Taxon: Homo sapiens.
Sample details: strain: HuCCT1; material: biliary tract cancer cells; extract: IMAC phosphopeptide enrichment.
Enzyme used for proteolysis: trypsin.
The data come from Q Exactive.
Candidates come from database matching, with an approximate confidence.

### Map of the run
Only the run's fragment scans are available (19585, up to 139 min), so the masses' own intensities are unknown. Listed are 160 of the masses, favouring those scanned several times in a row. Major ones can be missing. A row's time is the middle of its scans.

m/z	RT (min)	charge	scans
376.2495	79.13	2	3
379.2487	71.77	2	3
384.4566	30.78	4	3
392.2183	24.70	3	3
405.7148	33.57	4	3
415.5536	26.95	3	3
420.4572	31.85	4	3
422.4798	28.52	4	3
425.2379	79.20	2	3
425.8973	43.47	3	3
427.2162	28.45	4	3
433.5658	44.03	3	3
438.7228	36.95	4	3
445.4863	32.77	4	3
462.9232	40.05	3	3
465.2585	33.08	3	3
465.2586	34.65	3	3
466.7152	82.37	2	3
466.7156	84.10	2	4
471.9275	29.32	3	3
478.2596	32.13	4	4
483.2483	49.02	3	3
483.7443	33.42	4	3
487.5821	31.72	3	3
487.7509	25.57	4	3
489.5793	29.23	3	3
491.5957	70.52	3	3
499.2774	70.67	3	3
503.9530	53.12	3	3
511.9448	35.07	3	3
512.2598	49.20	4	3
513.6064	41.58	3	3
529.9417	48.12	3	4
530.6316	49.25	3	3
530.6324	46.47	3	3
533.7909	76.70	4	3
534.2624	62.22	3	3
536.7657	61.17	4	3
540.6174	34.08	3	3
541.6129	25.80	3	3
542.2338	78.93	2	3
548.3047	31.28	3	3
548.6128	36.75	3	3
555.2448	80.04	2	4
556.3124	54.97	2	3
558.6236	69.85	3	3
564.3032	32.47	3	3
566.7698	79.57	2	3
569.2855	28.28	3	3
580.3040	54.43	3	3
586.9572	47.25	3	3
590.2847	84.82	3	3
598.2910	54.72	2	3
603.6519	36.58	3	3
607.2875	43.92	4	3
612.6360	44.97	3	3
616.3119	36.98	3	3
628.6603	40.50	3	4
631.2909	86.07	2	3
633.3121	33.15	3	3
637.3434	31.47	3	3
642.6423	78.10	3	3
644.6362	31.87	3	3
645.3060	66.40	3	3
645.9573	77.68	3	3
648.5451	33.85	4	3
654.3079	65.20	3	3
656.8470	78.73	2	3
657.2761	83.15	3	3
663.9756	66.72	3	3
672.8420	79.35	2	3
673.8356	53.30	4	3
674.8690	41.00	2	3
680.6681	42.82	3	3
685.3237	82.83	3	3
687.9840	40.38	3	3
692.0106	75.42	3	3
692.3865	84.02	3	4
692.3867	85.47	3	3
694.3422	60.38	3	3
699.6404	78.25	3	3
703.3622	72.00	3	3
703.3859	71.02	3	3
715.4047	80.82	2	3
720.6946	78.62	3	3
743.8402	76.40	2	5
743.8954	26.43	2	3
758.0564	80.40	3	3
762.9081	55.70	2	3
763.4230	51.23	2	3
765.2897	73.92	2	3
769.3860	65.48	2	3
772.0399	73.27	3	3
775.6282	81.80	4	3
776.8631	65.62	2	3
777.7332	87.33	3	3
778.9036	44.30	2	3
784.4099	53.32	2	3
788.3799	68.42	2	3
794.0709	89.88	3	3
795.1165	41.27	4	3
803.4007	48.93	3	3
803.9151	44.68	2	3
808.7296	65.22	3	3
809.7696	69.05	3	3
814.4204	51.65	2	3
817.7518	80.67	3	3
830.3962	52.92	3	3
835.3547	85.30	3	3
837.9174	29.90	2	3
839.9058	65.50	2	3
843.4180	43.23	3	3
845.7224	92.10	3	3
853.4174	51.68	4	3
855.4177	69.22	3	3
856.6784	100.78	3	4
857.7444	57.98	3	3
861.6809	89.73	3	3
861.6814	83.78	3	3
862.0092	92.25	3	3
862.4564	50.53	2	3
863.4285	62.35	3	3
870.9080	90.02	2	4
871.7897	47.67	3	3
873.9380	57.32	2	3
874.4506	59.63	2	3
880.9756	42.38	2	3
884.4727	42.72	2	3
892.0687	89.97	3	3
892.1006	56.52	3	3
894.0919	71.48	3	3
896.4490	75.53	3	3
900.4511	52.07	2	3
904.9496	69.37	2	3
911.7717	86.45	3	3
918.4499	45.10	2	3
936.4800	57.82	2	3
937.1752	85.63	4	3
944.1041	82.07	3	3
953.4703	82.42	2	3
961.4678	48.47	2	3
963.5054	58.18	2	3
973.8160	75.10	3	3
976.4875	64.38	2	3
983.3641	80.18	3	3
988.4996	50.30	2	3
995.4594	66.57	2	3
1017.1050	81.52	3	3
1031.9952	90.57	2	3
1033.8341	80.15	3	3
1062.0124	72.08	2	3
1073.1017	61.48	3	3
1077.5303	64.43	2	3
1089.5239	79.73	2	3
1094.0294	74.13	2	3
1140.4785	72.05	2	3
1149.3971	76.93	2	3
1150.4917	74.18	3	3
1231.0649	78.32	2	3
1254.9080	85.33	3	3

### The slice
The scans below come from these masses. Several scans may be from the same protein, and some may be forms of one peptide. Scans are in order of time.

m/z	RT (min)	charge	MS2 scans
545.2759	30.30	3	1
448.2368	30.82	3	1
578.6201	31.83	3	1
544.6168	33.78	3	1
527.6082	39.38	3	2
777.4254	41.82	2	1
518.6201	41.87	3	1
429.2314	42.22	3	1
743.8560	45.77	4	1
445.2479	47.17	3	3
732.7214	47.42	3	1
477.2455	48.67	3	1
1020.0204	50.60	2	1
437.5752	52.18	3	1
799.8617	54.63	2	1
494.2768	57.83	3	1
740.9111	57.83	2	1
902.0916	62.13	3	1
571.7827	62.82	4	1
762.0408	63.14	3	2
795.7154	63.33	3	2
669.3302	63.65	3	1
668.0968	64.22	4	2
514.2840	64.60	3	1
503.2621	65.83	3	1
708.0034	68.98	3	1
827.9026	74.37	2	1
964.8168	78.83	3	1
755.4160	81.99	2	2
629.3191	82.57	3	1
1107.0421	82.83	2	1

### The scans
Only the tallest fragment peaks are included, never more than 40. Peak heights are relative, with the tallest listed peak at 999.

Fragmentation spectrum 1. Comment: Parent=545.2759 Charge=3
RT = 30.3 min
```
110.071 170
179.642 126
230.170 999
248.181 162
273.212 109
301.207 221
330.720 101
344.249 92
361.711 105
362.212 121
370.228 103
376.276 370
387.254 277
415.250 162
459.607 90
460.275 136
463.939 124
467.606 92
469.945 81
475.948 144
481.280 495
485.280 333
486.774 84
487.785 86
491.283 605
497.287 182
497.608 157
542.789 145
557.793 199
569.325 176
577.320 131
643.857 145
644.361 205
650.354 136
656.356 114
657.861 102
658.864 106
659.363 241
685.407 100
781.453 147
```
Top hit: [+229.1629]-ANM[+15.9949]AS[+79.9663]SSQRK[+229.1629] - 0.40; [+229.1629]-ANM[+15.9949]ASSS[+79.9663]QRK[+229.1629] - 0.35; [+229.1629]-ANM[+15.9949]ASS[+79.9663]SQRK[+229.1629] - 0.25
Too few site-determining ions to place the modification firmly.
Source protein: Centrin-2 (CETN2, P41208)
Fragment ions under the best match:
376.276 → y1
330.720 → y3^2+
301.207 → b1
415.250 → b2
487.785 → y7-98^2+
569.325 → b4-64
273.212 → a1
387.254 → a2
230.170 → tag ion

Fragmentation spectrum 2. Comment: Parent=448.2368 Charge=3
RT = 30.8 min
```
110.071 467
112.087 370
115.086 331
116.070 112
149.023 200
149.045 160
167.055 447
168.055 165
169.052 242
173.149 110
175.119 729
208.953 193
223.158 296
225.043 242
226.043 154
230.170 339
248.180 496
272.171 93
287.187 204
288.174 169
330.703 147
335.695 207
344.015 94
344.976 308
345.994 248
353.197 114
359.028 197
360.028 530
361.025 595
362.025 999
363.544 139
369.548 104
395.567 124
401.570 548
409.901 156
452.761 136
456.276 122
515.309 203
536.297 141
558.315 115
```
Top hit: [+229.1629]-RSQS[+79.9663]PFRR - 0.75; [+229.1629]-RS[+79.9663]QSPFRR - 0.10
Too few site-determining ions to place the modification firmly.
Source protein: Ribosome biogenesis protein BOP1 (BOP1, Q14137)
Fragment ions under the best match:
175.119 → y1
288.174 → y4^2+
558.315 → y4-17
456.276 → b2-17
335.695 → b4-98^2+
112.087 → immonium R-17
230.170 → tag ion

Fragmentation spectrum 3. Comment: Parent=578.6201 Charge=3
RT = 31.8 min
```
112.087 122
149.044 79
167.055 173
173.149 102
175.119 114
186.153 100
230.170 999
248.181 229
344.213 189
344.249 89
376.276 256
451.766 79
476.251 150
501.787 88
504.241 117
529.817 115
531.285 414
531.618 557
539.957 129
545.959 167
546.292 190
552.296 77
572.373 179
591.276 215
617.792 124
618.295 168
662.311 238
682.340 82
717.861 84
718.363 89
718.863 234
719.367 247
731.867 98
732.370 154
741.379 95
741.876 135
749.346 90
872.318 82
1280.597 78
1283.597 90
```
Top hit: [+229.1629]-NC[+57.0215]SAST[+79.9663]SQGRK[+229.1629] - 0.55; [+229.1629]-NC[+57.0215]SASTS[+79.9663]QGRK[+229.1629] - 0.45
Too few site-determining ions to place the modification firmly.
Source protein: ADP-ribosylation factor-like protein 6-interacting protein 4 (ARL6IP4, Q66PJ3)
Fragment ions under the best match:
376.276 → y1
344.213 → b1
504.241 → b2
591.276 → b3
662.311 → b4
749.346 → b5
572.373 → y3-17
476.251 → a2
545.959 → precursor-98^3+
112.087 → immonium R-17
230.170 → tag ion
546.292 → precursor-98^3+ iso1

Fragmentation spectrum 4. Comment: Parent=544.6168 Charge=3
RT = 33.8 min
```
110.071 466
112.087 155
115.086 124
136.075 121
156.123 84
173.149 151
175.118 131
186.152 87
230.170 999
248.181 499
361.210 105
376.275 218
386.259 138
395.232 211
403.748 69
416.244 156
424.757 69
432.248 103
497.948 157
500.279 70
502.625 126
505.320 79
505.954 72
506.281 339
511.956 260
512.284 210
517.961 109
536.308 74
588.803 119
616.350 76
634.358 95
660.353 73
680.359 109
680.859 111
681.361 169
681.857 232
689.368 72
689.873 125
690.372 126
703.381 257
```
Top hit: [+229.1629]-MASRRS[+79.9663]EEK[+229.1629] - 0.80; [+229.1629]-MAS[+79.9663]RRSEEK[+229.1629] - 0.15
Too few site-determining ions to place the modification firmly.
Source protein: Putative RNA-binding protein Luc7-like 1 (LUC7L, Q9NQ29)
Fragment ions under the best match:
376.275 → y1
505.320 → y2
634.358 → y3
361.210 → b1
432.248 → b2
416.244 → b5^2+
616.350 → y3-18
703.381 → y4-98
511.956 → precursor-98^3+
112.087 → immonium R-17
230.170 → tag ion

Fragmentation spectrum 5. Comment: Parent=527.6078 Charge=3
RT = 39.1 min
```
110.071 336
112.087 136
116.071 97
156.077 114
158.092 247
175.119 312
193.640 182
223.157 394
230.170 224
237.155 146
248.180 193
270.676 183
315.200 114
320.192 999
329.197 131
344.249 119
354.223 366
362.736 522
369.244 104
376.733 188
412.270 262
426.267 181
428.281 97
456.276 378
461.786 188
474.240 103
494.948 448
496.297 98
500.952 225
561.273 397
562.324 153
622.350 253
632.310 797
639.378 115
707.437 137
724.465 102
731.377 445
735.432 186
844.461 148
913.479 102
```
Top hit: [+229.1629]-RSPS[+79.9663]IVASNQGR - 0.98
Source protein: Actin filament-associated protein 1-like 1 (AFAP1L1, Q8TED9)
Fragment ions:
175.119 → y1
474.240 → y4
561.273 → y5
632.310 → y6
731.377 → y7
844.461 → y8
193.640 → b1^2+
237.155 → b2^2+
158.092 → y1-17
913.479 → y9-98
456.276 → b2-17
639.378 → b4-98
320.192 → b4-98^2+
376.733 → b5-98^2+
426.267 → b6-98^2+
461.786 → b7-98^2+
562.324 → b9-98^2+
494.948 → precursor-98^3+
112.087 → immonium R-17
230.170 → tag ion

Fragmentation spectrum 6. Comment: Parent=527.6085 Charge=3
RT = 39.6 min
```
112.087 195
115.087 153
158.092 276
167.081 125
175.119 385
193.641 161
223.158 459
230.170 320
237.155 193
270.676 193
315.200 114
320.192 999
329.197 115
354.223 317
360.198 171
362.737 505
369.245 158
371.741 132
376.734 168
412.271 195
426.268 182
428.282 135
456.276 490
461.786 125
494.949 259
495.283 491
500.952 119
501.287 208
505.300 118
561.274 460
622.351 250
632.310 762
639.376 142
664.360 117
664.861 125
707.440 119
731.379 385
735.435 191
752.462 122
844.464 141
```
The same precursor as scan 5. The peaks in common include scan 5's b1^2+, b2^2+, y1, y5, y6, y7 and y8.
Top hit: [+229.1629]-RSPS[+79.9663]IVASNQGR - 0.95
Source protein: Actin filament-associated protein 1-like 1 (AFAP1L1, Q8TED9)
Fragment ions:
175.119 → y1
360.198 → y3
561.274 → y5
632.310 → y6
731.379 → y7
844.464 → y8
193.641 → b1^2+
237.155 → b2^2+
158.092 → y1-17
456.276 → b2-17
639.376 → b4-98
320.192 → b4-98^2+
752.462 → b5-98
376.734 → b5-98^2+
426.268 → b6-98^2+
461.786 → b7-98^2+
505.300 → b8-98^2+
494.949 → precursor-98^3+
112.087 → immonium R-17
230.170 → tag ion

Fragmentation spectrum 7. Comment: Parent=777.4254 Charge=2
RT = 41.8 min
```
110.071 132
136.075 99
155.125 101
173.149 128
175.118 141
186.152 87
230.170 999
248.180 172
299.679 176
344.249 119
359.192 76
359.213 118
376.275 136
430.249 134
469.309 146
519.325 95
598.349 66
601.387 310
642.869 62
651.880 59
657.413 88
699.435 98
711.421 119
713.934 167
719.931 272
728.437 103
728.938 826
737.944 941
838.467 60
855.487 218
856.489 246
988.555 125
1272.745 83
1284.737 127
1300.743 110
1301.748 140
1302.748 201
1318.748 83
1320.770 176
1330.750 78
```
Top hit: [+229.1629]-EAIRSS[+79.9663]PGAK[+229.1629] - 0.65; [+229.1629]-EAIRS[+79.9663]SPGAK[+229.1629] - 0.20
Too few site-determining ions to place the modification firmly.
Source protein: Actin filament-associated protein 1-like 1 (AFAP1L1, Q8TED9)
Fragment ions under the best match:
376.275 → y1
601.387 → y4
359.213 → b1
430.249 → b2
699.435 → b4
855.487 → b6-98
728.437 → precursor-98^2+
230.170 → tag ion

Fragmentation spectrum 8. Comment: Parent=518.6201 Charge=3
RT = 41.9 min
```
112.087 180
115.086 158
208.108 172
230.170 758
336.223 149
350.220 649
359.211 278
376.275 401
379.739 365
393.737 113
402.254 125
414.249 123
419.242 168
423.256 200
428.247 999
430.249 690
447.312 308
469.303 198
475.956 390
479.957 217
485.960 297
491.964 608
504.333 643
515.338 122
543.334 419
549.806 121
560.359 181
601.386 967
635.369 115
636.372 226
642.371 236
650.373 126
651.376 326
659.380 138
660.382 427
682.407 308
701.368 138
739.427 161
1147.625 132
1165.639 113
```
Top hit: [+229.1629]-EAIRSS[+79.9663]PGAK[+229.1629] - 0.98
Source protein: Actin filament-associated protein 1-like 1 (AFAP1L1, Q8TED9)
Fragment ions:
376.275 → y1
447.312 → y2
504.333 → y3
601.386 → y4
359.211 → b1
430.249 → b2
543.334 → b3
350.220 → b4^2+
393.737 → b5^2+
682.407 → b4-17
428.247 → b6-98^2+
402.254 → a2
515.338 → a3
485.960 → precursor-98^3+
112.087 → immonium R-17
230.170 → tag ion

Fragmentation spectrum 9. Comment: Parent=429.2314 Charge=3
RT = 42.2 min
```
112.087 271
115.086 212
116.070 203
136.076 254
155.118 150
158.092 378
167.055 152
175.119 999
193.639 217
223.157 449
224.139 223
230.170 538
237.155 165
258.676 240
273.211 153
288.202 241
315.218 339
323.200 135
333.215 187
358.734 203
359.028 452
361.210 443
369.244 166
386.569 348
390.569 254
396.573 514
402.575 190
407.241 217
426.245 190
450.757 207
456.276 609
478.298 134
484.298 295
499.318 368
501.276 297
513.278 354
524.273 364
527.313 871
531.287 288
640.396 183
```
Top hit: [+229.1629]-RSALSS[+79.9663]SLR - 0.50; [+229.1629]-RSALS[+79.9663]SSLR - 0.30; [+229.1629]-RSALSSS[+79.9663]LR - 0.15
Too few site-determining ions to place the modification firmly.
Source protein: IQ motif and SEC7 domain-containing protein 1 (IQSEC1, Q6DN90)
Fragment ions under the best match:
175.119 → y1
288.202 → y2
193.639 → b1^2+
237.155 → b2^2+
158.092 → y1-17
531.287 → y5-98
456.276 → b2-17
527.313 → b3-17
640.396 → b4-17
407.241 → b6-98^2+
450.757 → b7-98^2+
396.573 → precursor-98^3+
112.087 → immonium R-17
230.170 → tag ion

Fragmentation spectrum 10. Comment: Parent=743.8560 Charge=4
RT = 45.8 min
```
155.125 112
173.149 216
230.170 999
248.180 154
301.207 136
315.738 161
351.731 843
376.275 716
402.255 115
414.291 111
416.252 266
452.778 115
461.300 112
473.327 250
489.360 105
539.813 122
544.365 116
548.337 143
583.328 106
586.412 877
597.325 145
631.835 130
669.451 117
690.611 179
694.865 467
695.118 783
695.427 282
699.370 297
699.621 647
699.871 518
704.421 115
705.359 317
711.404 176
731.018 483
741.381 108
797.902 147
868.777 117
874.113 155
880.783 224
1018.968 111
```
Top hit: [+229.1629]-K[+229.1629]DETSSSSEANS[+79.9663]RC[+57.0215]QT[+79.9663]PIK[+229.1629] - 0.80; [+229.1629]-K[+229.1629]DETSSSS[+79.9663]EANSRC[+57.0215]QT[+79.9663]PIK[+229.1629] - 0.10
Too few site-determining ions to place the modification firmly.
Source protein: Histone-lysine N-methyltransferase EZH2 (EZH2, Q15910)
Fragment ions under the best match:
376.275 → y1
489.360 → y2
586.412 → y3
351.731 → b2^2+
416.252 → b3^2+
597.325 → b7^2+
705.359 → b9^2+
797.902 → b11^2+
669.451 → y4-98
631.835 → b8-18^2+
230.170 → tag ion

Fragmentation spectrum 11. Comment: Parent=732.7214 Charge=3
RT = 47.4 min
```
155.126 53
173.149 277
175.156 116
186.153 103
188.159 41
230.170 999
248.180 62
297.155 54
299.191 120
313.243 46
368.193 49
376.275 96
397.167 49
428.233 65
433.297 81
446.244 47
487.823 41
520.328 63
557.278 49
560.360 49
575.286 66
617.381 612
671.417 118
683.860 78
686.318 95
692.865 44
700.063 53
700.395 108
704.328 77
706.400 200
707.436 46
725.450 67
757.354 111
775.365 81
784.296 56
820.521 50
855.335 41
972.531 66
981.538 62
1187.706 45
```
Top hit: [+229.1629]-S[+79.9663]EEEAPAQAK[+229.1629]PSGK[+229.1629] - 0.99
Source protein: Treacle protein (TCOF1, Q13428)
Fragment ions:
376.275 → y1
433.297 → y2
520.328 → y3
617.381 → y4
487.823 → y5^2+
671.417 → y9^2+
397.167 → b1
784.296 → b4
855.335 → b5
428.233 → b2-98
557.278 → b3-98
686.318 → b4-98
757.354 → b5-98
700.063 → precursor-98^3+
297.155 → internal PAQ
368.193 → internal APAQ
725.450 → internal PAQAK[+229.1629]
230.170 → tag ion
700.395 → precursor-98^3+ iso1

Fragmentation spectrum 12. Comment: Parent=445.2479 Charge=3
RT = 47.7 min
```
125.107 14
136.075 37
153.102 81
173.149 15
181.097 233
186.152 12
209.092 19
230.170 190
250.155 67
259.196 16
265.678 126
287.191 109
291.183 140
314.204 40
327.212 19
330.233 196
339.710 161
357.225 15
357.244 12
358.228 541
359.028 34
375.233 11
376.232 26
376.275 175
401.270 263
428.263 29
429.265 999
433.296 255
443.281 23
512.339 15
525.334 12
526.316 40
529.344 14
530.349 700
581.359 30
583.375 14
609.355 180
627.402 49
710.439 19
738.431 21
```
Top hit: [+229.1629]-GAAPT[+79.9663]PPGK[+229.1629] - 0.99
Source protein: Treacle protein (TCOF1, Q13428)
Fragment ions:
376.275 → y1
433.296 → y2
530.349 → y3
265.678 → y3^2+
627.402 → y4
314.204 → y4^2+
287.191 → b1
358.228 → b2
429.265 → b3
526.316 → b4
512.339 → y3-18
710.439 → y5-98
609.355 → b5-98
259.196 → a1
330.233 → a2
401.270 → a3
230.170 → tag ion

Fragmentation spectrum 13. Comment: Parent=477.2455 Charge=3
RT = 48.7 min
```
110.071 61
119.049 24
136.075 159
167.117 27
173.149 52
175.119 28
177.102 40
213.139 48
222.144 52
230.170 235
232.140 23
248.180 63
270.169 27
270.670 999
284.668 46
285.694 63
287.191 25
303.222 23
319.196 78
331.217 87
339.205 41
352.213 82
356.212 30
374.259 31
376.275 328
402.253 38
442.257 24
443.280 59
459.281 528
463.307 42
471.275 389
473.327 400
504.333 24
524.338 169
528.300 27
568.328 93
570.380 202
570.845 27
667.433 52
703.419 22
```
Top hit: unassigned

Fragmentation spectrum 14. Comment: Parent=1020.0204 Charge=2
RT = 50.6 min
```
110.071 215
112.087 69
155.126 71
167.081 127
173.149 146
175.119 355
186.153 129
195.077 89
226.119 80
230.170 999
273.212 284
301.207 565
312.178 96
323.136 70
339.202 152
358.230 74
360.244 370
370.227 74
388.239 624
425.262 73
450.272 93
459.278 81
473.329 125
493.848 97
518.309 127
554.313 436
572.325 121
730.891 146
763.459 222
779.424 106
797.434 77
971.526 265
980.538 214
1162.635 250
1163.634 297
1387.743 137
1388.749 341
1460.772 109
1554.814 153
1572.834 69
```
Top hit: [+229.1629]-ASPS[+79.9663]PQPSSQPLQIHR - 0.95
Source protein: Echinoderm microtubule-associated protein-like 4 (EML4, Q9HC35)
Fragment ions:
175.119 → y1
312.178 → y2
425.262 → y3
763.459 → y6
1162.635 → y10
1387.743 → y12
301.207 → b1
388.239 → b2
370.227 → b2-18
554.313 → b4-98
779.424 → b6-98
273.212 → a1
360.244 → a2
226.119 → internal PQ
339.202 → internal QPL
110.071 → immonium H
112.087 → immonium R-17
230.170 → tag ion
1163.634 → y10 iso1

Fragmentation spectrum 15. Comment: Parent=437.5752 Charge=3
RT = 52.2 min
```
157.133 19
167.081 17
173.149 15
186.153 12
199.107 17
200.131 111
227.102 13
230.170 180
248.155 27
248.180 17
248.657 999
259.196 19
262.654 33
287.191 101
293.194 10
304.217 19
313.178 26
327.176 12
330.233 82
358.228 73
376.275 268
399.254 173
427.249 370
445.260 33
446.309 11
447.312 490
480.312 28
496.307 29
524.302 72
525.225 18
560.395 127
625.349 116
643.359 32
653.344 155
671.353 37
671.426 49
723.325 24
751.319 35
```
Top hit: [+229.1629]-GAS[+79.9663]PELAK[+229.1629] - 0.99
Source protein: Actin filament-associated protein 1-like 1 (AFAP1L1, Q8TED9)
Fragment ions:
376.275 → y1
447.312 → y2
560.395 → y3
287.191 → b1
358.228 → b2
525.225 → b3
751.319 → b5
671.426 → y4-18
427.249 → b3-98
524.302 → b4-98
653.344 → b5-98
259.196 → a1
330.233 → a2
723.325 → a5
199.107 → internal PE-28
227.102 → internal PE
230.170 → tag ion

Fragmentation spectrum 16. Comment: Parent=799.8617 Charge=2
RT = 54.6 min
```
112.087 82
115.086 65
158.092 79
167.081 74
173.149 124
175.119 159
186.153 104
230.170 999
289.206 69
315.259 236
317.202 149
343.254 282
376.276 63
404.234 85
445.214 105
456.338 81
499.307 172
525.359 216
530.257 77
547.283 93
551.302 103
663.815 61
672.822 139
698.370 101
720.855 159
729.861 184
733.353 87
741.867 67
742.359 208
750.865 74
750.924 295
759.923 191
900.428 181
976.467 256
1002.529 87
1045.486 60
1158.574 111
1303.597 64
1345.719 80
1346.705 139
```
Top hit: [+229.1629]-SSFFSDRGSGS[+79.9663]R - 0.70; [+229.1629]-SSFFSDRGS[+79.9663]GSR - 0.25
Too few site-determining ions to place the modification firmly.
Source protein: ATP-dependent RNA helicase DDX3X (DDX3X, O00571)
Fragment ions under the best match:
175.119 → y1
317.202 → b1
404.234 → b2
551.302 → b3
698.370 → b4
900.428 → b6
158.092 → y1-17
445.214 → y5-98
663.815 → b11-98^2+
289.206 → a1
750.865 → precursor-98^2+
112.087 → immonium R-17
230.170 → tag ion

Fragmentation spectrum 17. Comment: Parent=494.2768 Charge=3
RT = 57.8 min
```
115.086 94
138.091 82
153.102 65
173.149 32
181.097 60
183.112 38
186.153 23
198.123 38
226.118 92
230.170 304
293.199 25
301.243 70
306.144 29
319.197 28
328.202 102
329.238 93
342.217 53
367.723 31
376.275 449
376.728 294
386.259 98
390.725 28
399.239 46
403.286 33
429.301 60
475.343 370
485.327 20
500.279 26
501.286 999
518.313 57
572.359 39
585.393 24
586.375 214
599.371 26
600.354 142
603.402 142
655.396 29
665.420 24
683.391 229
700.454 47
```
Top hit: [+229.1629]-VGDVT[+79.9663]PQVK[+229.1629] - 0.99
Source protein: Treacle protein (TCOF1, Q13428)
Fragment ions:
376.275 → y1
475.343 → y2
603.402 → y3
700.454 → y4
329.238 → b1
386.259 → b2
501.286 → b3
600.354 → b4
585.393 → y3-18
586.375 → y3-17
342.217 → y4-17^2+
683.391 → b5-98
301.243 → a1
572.359 → a4
198.123 → internal PQ-28
226.118 → internal PQ
230.170 → tag ion

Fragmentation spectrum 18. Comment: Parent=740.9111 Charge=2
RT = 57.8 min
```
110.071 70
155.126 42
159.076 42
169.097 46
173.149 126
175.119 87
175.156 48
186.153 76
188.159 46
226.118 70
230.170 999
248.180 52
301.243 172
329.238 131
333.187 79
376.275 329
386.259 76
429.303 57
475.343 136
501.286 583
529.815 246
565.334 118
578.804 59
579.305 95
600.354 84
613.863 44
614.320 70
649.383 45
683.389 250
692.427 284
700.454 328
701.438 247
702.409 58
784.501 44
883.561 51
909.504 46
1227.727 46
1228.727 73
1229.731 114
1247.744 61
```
Same neutral mass as scan 17, in a different charge state and at about the same time. The peaks in common include that scan's b1, b2, b3, b4, y1, y2 and y4.
Top hit: [+229.1629]-VGDVT[+79.9663]PQVK[+229.1629] - 0.99
Source protein: Treacle protein (TCOF1, Q13428)
Fragment ions:
376.275 → y1
475.343 → y2
700.454 → y4
329.238 → b1
386.259 → b2
501.286 → b3
600.354 → b4
683.389 → b5-98
301.243 → a1
230.170 → tag ion

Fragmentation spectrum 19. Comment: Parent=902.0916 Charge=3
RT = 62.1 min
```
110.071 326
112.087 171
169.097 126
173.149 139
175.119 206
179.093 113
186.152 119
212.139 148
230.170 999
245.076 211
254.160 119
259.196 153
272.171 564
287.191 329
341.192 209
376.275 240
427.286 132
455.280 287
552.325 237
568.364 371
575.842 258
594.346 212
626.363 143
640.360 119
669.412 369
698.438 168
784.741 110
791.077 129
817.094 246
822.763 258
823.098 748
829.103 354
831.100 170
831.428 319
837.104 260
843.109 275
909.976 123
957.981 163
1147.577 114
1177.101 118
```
Top hit: [+229.1629]-GPALTPIRDEEWGGHS[+79.9663]PRS[+79.9663]PR - 0.99
Source protein: Lipolysis-stimulated lipoprotein receptor (LSR, Q86X29)
Fragment ions:
175.119 → y1
272.171 → y2
287.191 → b1
455.280 → b3
568.364 → b4
669.412 → b5
575.842 → b9^2+
640.360 → b10^2+
254.160 → y2-18
341.192 → y3-98
594.346 → y5-98
957.981 → b16-98^2+
259.196 → a1
427.286 → a3
110.071 → immonium H
112.087 → immonium R-17
230.170 → tag ion

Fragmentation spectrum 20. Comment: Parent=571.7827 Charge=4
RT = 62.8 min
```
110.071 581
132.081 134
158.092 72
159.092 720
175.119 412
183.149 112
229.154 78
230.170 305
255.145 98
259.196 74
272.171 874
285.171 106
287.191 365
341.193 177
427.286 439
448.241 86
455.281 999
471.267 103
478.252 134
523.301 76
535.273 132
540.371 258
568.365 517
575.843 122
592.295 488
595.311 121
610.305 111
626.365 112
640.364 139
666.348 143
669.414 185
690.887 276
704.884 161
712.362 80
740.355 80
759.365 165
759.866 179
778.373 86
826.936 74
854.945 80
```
Against scan 19, the neutral mass is about 420.15 Da lighter. Shared peaks include that scan's b1, b3, b4, b5, b9^2+, b10^2+, y1 and y2.
Top hit: [+229.1629]-GPALTPIRDEEWGGHS[+79.9663]PR - 0.99
Source protein: Lipolysis-stimulated lipoprotein receptor (LSR, Q86X29)
Fragment ions:
175.119 → y1
272.171 → y2
287.191 → b1
455.281 → b3
568.365 → b4
669.414 → b5
575.843 → b9^2+
640.364 → b10^2+
704.884 → b11^2+
854.945 → b14^2+
158.092 → y1-17
255.145 → y2-17
341.193 → y3-98
478.252 → y4-98
535.273 → y5-98
592.295 → y6-98
778.373 → y7-98
759.365 → y13-98^2+
259.196 → a1
427.286 → a3
540.371 → a4
740.355 → internal PIRDEE
110.071 → immonium H
159.092 → immonium W
230.170 → tag ion
759.866 → y13-98^2+ iso1

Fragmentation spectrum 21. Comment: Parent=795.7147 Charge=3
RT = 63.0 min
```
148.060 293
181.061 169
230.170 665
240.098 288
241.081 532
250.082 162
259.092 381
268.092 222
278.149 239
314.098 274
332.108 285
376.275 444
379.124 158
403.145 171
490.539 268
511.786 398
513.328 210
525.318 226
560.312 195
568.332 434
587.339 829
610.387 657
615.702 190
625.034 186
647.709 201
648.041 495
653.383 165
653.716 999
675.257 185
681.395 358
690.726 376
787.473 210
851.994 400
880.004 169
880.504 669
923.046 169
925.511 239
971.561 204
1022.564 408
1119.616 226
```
Top hit: [+42.0106]-SSDASQGVITT[+79.9663]PPPPSMPHK[+229.1629] - 0.65; [+42.0106]-SSDASQGVIT[+79.9663]TPPPPSMPHK[+229.1629] - 0.20
Too few site-determining ions to place the modification firmly.
Source protein: Gamma-adducin (ADD3, Q9UEY8)
Fragment ions under the best match:
376.275 → y1
513.328 → y2
610.387 → y3
925.511 → y6
1022.564 → y7
511.786 → y7^2+
1119.616 → y8
560.312 → y8^2+
332.108 → b3
403.145 → b4
675.257 → b7
314.098 → b3-18
230.170 → tag ion

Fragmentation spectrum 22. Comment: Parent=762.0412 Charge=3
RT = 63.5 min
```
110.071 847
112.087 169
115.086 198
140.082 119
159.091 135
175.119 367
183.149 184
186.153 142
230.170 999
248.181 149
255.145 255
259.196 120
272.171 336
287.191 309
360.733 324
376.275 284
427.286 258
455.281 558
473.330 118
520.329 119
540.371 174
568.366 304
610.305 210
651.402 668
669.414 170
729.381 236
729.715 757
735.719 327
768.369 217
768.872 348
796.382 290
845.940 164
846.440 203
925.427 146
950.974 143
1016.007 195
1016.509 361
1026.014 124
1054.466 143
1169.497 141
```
Same neutral mass as scan 20, in a different charge state. A modification may sit on another residue here, which would move the fragments between the two sites. The peaks in common include that scan's b1, b3, b4, y1 and y2.
Top hit: [+229.1629]-GPALT[+79.9663]PIRDEEWGGHSPR - 0.99
Source protein: Lipolysis-stimulated lipoprotein receptor (LSR, Q86X29)
Fragment ions:
175.119 → y1
272.171 → y2
610.305 → y6
796.382 → y7
925.427 → y8
1054.466 → y9
1169.497 → y10
768.369 → y13^2+
287.191 → b1
455.281 → b3
568.366 → b4
255.145 → y2-17
651.402 → b5-98
845.940 → b14-98^2+
259.196 → a1
427.286 → a3
540.371 → a4
729.381 → precursor-98^3+
110.071 → immonium H
112.087 → immonium R-17
159.091 → immonium W
230.170 → tag ion
768.872 → y13^2+ iso1
846.440 → b14-98^2+ iso1

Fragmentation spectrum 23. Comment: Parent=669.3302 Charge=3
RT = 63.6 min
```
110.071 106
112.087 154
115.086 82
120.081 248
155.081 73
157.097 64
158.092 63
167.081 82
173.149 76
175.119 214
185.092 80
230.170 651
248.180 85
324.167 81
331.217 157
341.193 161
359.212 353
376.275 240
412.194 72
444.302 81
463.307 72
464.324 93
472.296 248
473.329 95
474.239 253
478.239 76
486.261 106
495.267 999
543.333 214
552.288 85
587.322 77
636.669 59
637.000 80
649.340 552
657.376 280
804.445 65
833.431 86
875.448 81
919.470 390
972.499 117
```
Top hit: [+229.1629]-ELANFDPSRPGPPS[+79.9663]GR - 0.80; [+229.1629]-ELANFDPS[+79.9663]RPGPPSGR - 0.15
Too few site-determining ions to place the modification firmly.
Source protein: Lipolysis-stimulated lipoprotein receptor (LSR, Q86X29)
Fragment ions under the best match:
175.119 → y1
359.212 → b1
472.296 → b2
543.333 → b3
657.376 → b4
804.445 → b5
919.470 → b6
158.092 → y1-17
495.267 → y5-98
552.288 → y6-98
649.340 → y7-98
331.217 → a1
444.302 → a2
636.669 → precursor-98^3+
155.081 → internal PG
157.097 → internal PS-28
167.081 → internal PS-18
185.092 → internal PS
341.193 → internal PSR
112.087 → immonium R-17
120.081 → immonium F
230.170 → tag ion
637.000 → precursor-98^3+ iso1

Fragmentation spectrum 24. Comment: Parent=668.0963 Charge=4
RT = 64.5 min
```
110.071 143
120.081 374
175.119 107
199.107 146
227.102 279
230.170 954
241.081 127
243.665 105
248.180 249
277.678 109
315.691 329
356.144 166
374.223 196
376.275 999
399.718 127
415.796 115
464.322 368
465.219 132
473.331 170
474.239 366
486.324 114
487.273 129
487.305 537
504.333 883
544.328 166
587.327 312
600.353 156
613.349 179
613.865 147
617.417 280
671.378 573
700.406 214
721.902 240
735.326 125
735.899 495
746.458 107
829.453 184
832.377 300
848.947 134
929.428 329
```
Top hit: [+229.1629]-GSLGS[+79.9663]QGAK[+229.1629]DEPEEELQK[+229.1629] - 0.99
Source protein: Treacle protein (TCOF1, Q13428)
Fragment ions:
376.275 → y1
504.333 → y2
617.417 → y3
746.458 → y4
374.223 → b2
487.305 → b3
544.328 → b4
486.324 → y2-18
613.349 → b5-98
613.865 → b9-98^2+
671.378 → b10-98^2+
735.899 → b11-98^2+
848.947 → b13-98^2+
199.107 → internal EP-28
227.102 → internal EP
356.144 → internal EPE
230.170 → tag ion

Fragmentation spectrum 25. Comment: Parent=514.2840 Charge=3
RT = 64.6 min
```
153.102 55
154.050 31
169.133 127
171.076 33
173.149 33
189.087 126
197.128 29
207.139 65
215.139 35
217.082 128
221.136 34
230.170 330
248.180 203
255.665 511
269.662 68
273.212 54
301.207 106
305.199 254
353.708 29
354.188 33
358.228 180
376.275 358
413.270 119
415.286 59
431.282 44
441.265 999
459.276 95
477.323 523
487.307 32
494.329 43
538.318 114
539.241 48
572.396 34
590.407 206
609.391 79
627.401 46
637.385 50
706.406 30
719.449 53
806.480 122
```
Top hit: [+229.1629]-AGT[+79.9663]PVSELTK[+229.1629] - 0.99
Source protein: NEDD4-binding protein 1 (N4BP1, O75113)
Fragment ions:
376.275 → y1
477.323 → y2
590.407 → y3
719.449 → y4
806.480 → y5
301.207 → b1
358.228 → b2
539.241 → b3
572.396 → y3-18
441.265 → b3-98
538.318 → b4-98
637.385 → b5-98
273.212 → a1
169.133 → internal PV-28
189.087 → internal SE-28
197.128 → internal PV
215.139 → internal LT
217.082 → internal SE
230.170 → tag ion

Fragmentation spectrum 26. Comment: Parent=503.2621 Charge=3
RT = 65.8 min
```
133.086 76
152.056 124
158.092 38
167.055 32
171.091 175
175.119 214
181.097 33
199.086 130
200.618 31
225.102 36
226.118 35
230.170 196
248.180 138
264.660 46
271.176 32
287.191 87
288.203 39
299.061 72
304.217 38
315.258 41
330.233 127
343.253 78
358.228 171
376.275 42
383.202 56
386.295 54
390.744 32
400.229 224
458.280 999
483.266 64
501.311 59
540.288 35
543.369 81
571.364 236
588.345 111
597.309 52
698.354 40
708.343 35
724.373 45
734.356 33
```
Top hit: [+229.1629]-LDIPTGTT[+79.9663]PQR - 0.90
Source protein: Kinesin-like protein KIF11 (KIF11, P52732)
Fragment ions:
175.119 → y1
400.229 → y3
200.618 → y3^2+
343.253 → b1
458.280 → b2
571.364 → b3
158.092 → y1-17
383.202 → y3-17
483.266 → y4-98
315.258 → a1
543.369 → a3
226.118 → internal PQ
230.170 → tag ion

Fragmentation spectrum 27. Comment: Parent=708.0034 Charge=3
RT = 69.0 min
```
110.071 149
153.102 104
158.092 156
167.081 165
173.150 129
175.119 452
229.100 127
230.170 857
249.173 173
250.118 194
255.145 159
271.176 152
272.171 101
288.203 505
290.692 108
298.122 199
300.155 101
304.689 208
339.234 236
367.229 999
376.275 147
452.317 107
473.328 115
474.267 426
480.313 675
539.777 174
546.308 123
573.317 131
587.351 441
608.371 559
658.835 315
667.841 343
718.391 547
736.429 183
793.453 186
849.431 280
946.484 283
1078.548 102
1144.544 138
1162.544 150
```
Top hit: [+229.1629]-HLQQGSES[+79.9663]PMMIGELR - 0.50; [+229.1629]-HLQQGS[+79.9663]ESPMMIGELR - 0.50
Too few site-determining ions to place the modification firmly.
Source protein: Ubiquitin carboxyl-terminal hydrolase 24 (USP24, Q9UPU5)
Fragment ions under the best match:
175.119 → y1
288.203 → y2
474.267 → y4
587.351 → y5
718.391 → y6
849.431 → y7
946.484 → y8
367.229 → b1
480.313 → b2
608.371 → b3
304.689 → b3^2+
736.429 → b4
793.453 → b5
158.092 → y1-17
271.176 → y2-17
1144.544 → y10-98
1078.548 → b8-98
539.777 → b8-98^2+
339.234 → a1
452.317 → a2
229.100 → internal PM
300.155 → internal IGE
110.071 → immonium H
230.170 → tag ion

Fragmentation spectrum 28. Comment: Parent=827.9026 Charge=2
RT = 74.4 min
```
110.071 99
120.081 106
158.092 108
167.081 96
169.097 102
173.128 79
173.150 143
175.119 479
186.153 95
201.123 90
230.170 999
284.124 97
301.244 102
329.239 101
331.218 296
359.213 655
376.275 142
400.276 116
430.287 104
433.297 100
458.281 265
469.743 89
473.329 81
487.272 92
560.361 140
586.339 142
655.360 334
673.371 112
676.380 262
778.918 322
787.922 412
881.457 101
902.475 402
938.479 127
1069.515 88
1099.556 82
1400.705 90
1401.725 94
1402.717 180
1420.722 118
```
Top hit: [+229.1629]-EVQS[+79.9663]PEGMISLR - 0.90
Source protein: Nucleolar protein 6 (NOL6, Q9H6R4)
Fragment ions:
175.119 → y1
676.380 → y6
902.475 → y8
359.213 → b1
458.281 → b2
586.339 → b3
158.092 → y1-17
1099.556 → y10-98
655.360 → b4-98
881.457 → b6-98
938.479 → b7-98
1069.515 → b8-98
331.218 → a1
430.287 → a2
778.918 → precursor-98^2+
173.128 → internal IS-28
201.123 → internal IS
284.124 → internal PEG
230.170 → tag ion

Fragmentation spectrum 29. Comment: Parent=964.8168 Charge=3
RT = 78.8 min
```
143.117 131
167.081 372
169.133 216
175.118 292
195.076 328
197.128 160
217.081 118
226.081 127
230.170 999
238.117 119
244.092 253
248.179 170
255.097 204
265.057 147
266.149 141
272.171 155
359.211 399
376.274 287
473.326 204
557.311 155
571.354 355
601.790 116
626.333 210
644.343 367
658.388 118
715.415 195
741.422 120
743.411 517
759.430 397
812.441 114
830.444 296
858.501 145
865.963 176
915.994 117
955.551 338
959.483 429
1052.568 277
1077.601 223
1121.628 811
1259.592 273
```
Top hit: [+229.1629]-EPTSVSENEGISTIPS[+79.9663]PVTSPVLSR - 0.98
Source protein: Phospholipase DDHD1 (DDHD1, Q8NEL9)
Fragment ions:
175.118 → y1
571.354 → y5
658.388 → y6
759.430 → y7
858.501 → y8
955.551 → y9
359.211 → b1
557.311 → b3
644.343 → b4
743.411 → b5
830.444 → b6
959.483 → b7
1259.592 → b10
741.422 → y7-18
1121.628 → y11-98
601.790 → y11-17^2+
626.333 → b4-18
715.415 → a5
169.133 → internal PV-28
197.128 → internal PV
217.081 → internal SE
226.081 → internal EN-18
244.092 → internal EN
265.057 → internal PS[+79.9663]
230.170 → tag ion

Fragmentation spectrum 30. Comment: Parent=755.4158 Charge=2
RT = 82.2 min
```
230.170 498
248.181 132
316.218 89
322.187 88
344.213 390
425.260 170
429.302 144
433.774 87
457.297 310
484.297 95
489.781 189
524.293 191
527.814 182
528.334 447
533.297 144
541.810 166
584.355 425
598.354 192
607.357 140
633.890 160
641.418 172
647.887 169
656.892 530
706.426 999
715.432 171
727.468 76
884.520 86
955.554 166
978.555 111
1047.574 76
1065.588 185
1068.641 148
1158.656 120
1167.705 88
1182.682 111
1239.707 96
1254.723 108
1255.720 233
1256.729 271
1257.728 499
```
Top hit: [+229.1629]-NLALS[+79.9663]RESLVV - 0.75; [+229.1629]-NLALSRES[+79.9663]LVV - 0.25
Too few site-determining ions to place the modification firmly.
Source protein: Lipolysis-stimulated lipoprotein receptor (LSR, Q86X29)
Fragment ions under the best match:
344.213 → b1
457.297 → b2
528.334 → b3
641.418 → b4
884.520 → y8-98
955.554 → y9-98
1068.641 → y10-98
433.774 → b6-98^2+
541.810 → b8-98^2+
598.354 → b9-98^2+
647.887 → b10-98^2+
316.218 → a1
429.302 → a2
706.426 → precursor-98^2+
230.170 → tag ion

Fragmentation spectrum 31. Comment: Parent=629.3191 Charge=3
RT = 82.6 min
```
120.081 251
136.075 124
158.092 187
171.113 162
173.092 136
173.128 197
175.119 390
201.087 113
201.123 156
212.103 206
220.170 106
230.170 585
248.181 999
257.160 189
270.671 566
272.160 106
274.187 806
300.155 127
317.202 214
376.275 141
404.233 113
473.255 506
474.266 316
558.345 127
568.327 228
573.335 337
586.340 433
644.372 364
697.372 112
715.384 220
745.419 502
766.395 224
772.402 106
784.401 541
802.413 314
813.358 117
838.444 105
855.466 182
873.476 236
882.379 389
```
Top hit: [+229.1629]-SSS[+79.9663]LESLQTAVAEVR - 0.95
Source protein: Partitioning defective 3 homolog B (PARD3B, Q8TEW8)
Fragment ions:
175.119 → y1
274.187 → y2
474.266 → y4
573.335 → y5
644.372 → y6
745.419 → y7
873.476 → y8
317.202 → b1
404.233 → b2
813.358 → b5
158.092 → y1-17
257.160 → y2-17
855.466 → y8-18
473.255 → b3-98
586.340 → b4-98
715.384 → b5-98
802.413 → b6-98
882.379 → b6-18
171.113 → internal AV
173.092 → internal TA
173.128 → internal SL-28
201.087 → internal AE
201.123 → internal SL
272.160 → internal TAV
300.155 → internal VAE
230.170 → tag ion

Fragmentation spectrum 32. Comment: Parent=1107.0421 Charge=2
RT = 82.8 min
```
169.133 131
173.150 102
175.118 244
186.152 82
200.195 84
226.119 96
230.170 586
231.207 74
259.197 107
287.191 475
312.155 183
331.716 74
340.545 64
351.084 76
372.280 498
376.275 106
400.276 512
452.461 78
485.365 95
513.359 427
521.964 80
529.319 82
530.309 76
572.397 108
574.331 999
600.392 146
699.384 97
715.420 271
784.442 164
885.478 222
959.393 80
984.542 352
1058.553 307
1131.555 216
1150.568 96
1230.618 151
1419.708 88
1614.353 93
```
Top hit: [+229.1629]-GLLSDS[+79.9663]MTDVPVDTGVAAR - 0.75; [+229.1629]-GLLSDSMT[+79.9663]DVPVDTGVAAR - 0.20
Too few site-determining ions to place the modification firmly.
Source protein: Tumor protein D54 (TPD52L2, O43399)
Fragment ions under the best match:
175.118 → y1
574.331 → y6
885.478 → y9
984.542 → y10
287.191 → b1
400.276 → b2
513.359 → b3
600.392 → b4
715.420 → b5
784.442 → b6-98
1131.555 → b9-98
1230.618 → b10-98
259.197 → a1
372.280 → a2
485.365 → a3
572.397 → a4
312.155 → internal DVP
230.170 → tag ion

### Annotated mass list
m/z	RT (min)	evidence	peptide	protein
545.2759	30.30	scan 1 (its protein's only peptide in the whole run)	[+229.1629]-ANM[+15.9949]AS[+79.9663]SSQRK[+229.1629] (site uncertain)	CETN2 (rests on one peptide)
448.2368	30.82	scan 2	[+229.1629]-RSQS[+79.9663]PFRR (site uncertain)	BOP1
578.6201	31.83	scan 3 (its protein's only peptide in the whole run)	[+229.1629]-NC[+57.0215]SAST[+79.9663]SQGRK[+229.1629] (site uncertain)	ARL6IP4 (rests on one peptide)
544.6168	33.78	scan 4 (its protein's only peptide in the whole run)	[+229.1629]-MASRRS[+79.9663]EEK[+229.1629] (site uncertain)	LUC7L (rests on one peptide)
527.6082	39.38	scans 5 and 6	[+229.1629]-RSPS[+79.9663]IVASNQGR	AFAP1L1
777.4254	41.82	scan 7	[+229.1629]-EAIRSS[+79.9663]PGAK[+229.1629] (site uncertain)	AFAP1L1
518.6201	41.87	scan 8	[+229.1629]-EAIRSS[+79.9663]PGAK[+229.1629]	AFAP1L1
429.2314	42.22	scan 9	[+229.1629]-RSALSS[+79.9663]SLR (site uncertain)	IQSEC1
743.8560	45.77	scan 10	[+229.1629]-K[+229.1629]DETSSSSEANS[+79.9663]RC[+57.0215]QT[+79.9663]PIK[+229.1629] (site uncertain)	EZH2
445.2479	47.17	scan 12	[+229.1629]-GAAPT[+79.9663]PPGK[+229.1629]	TCOF1
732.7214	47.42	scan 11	[+229.1629]-S[+79.9663]EEEAPAQAK[+229.1629]PSGK[+229.1629]	TCOF1
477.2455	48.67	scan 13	unknown	-
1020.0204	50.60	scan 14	[+229.1629]-ASPS[+79.9663]PQPSSQPLQIHR	EML4
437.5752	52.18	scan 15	[+229.1629]-GAS[+79.9663]PELAK[+229.1629]	AFAP1L1
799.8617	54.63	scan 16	[+229.1629]-SSFFSDRGSGS[+79.9663]R (site uncertain)	DDX3X
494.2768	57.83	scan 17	[+229.1629]-VGDVT[+79.9663]PQVK[+229.1629]	TCOF1
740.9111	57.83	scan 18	[+229.1629]-VGDVT[+79.9663]PQVK[+229.1629]	TCOF1
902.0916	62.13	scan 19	[+229.1629]-GPALTPIRDEEWGGHS[+79.9663]PRS[+79.9663]PR	LSR
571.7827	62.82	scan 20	[+229.1629]-GPALTPIRDEEWGGHS[+79.9663]PR	LSR
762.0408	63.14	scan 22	[+229.1629]-GPALT[+79.9663]PIRDEEWGGHSPR	LSR
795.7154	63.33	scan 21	[+42.0106]-SSDASQGVITT[+79.9663]PPPPSMPHK[+229.1629] (site uncertain)	ADD3
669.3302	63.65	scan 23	[+229.1629]-ELANFDPSRPGPPS[+79.9663]GR (site uncertain)	LSR
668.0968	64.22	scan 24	[+229.1629]-GSLGS[+79.9663]QGAK[+229.1629]DEPEEELQK[+229.1629]	TCOF1
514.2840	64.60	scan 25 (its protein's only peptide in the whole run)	[+229.1629]-AGT[+79.9663]PVSELTK[+229.1629]	N4BP1 (rests on one peptide)
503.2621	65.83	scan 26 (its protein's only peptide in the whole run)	[+229.1629]-LDIPTGTT[+79.9663]PQR	KIF11 (rests on one peptide)
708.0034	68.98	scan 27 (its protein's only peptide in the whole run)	[+229.1629]-HLQQGSES[+79.9663]PMMIGELR (site uncertain)	USP24 (rests on one peptide)
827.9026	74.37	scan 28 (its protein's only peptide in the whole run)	[+229.1629]-EVQS[+79.9663]PEGMISLR	NOL6 (rests on one peptide)
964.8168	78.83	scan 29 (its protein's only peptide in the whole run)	[+229.1629]-EPTSVSENEGISTIPS[+79.9663]PVTSPVLSR	DDHD1 (rests on one peptide)
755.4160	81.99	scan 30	[+229.1629]-NLALS[+79.9663]RESLVV (site uncertain)	LSR
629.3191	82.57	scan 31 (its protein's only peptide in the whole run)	[+229.1629]-SSS[+79.9663]LESLQTAVAEVR	PARD3B (rests on one peptide)
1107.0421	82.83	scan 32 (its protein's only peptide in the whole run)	[+229.1629]-GLLSDS[+79.9663]MTDVPVDTGVAAR (site uncertain)	TPD52L2 (rests on one peptide)

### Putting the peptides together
- Scans 5, 6, 7, 8 and 15: 3 peptides of Actin filament-associated protein 1-like 1 (AFAP1L1, Q8TED9). These scans cover residues 96-103, 652-661 and 744-755 of its 768 residues.
- Scans 11, 12, 17, 18 and 24: 4 peptides of Treacle protein (TCOF1, Q13428). These scans cover residues 245-253, 419-432, 910-918 and 1406-1423 of its 1488 residues.
- Scans 19, 20, 22, 23 and 30: 4 peptides of Lipolysis-stimulated lipoprotein receptor (LSR, Q86X29). These scans cover residues 411-426, 449-469 and 639-649 of its 649 residues.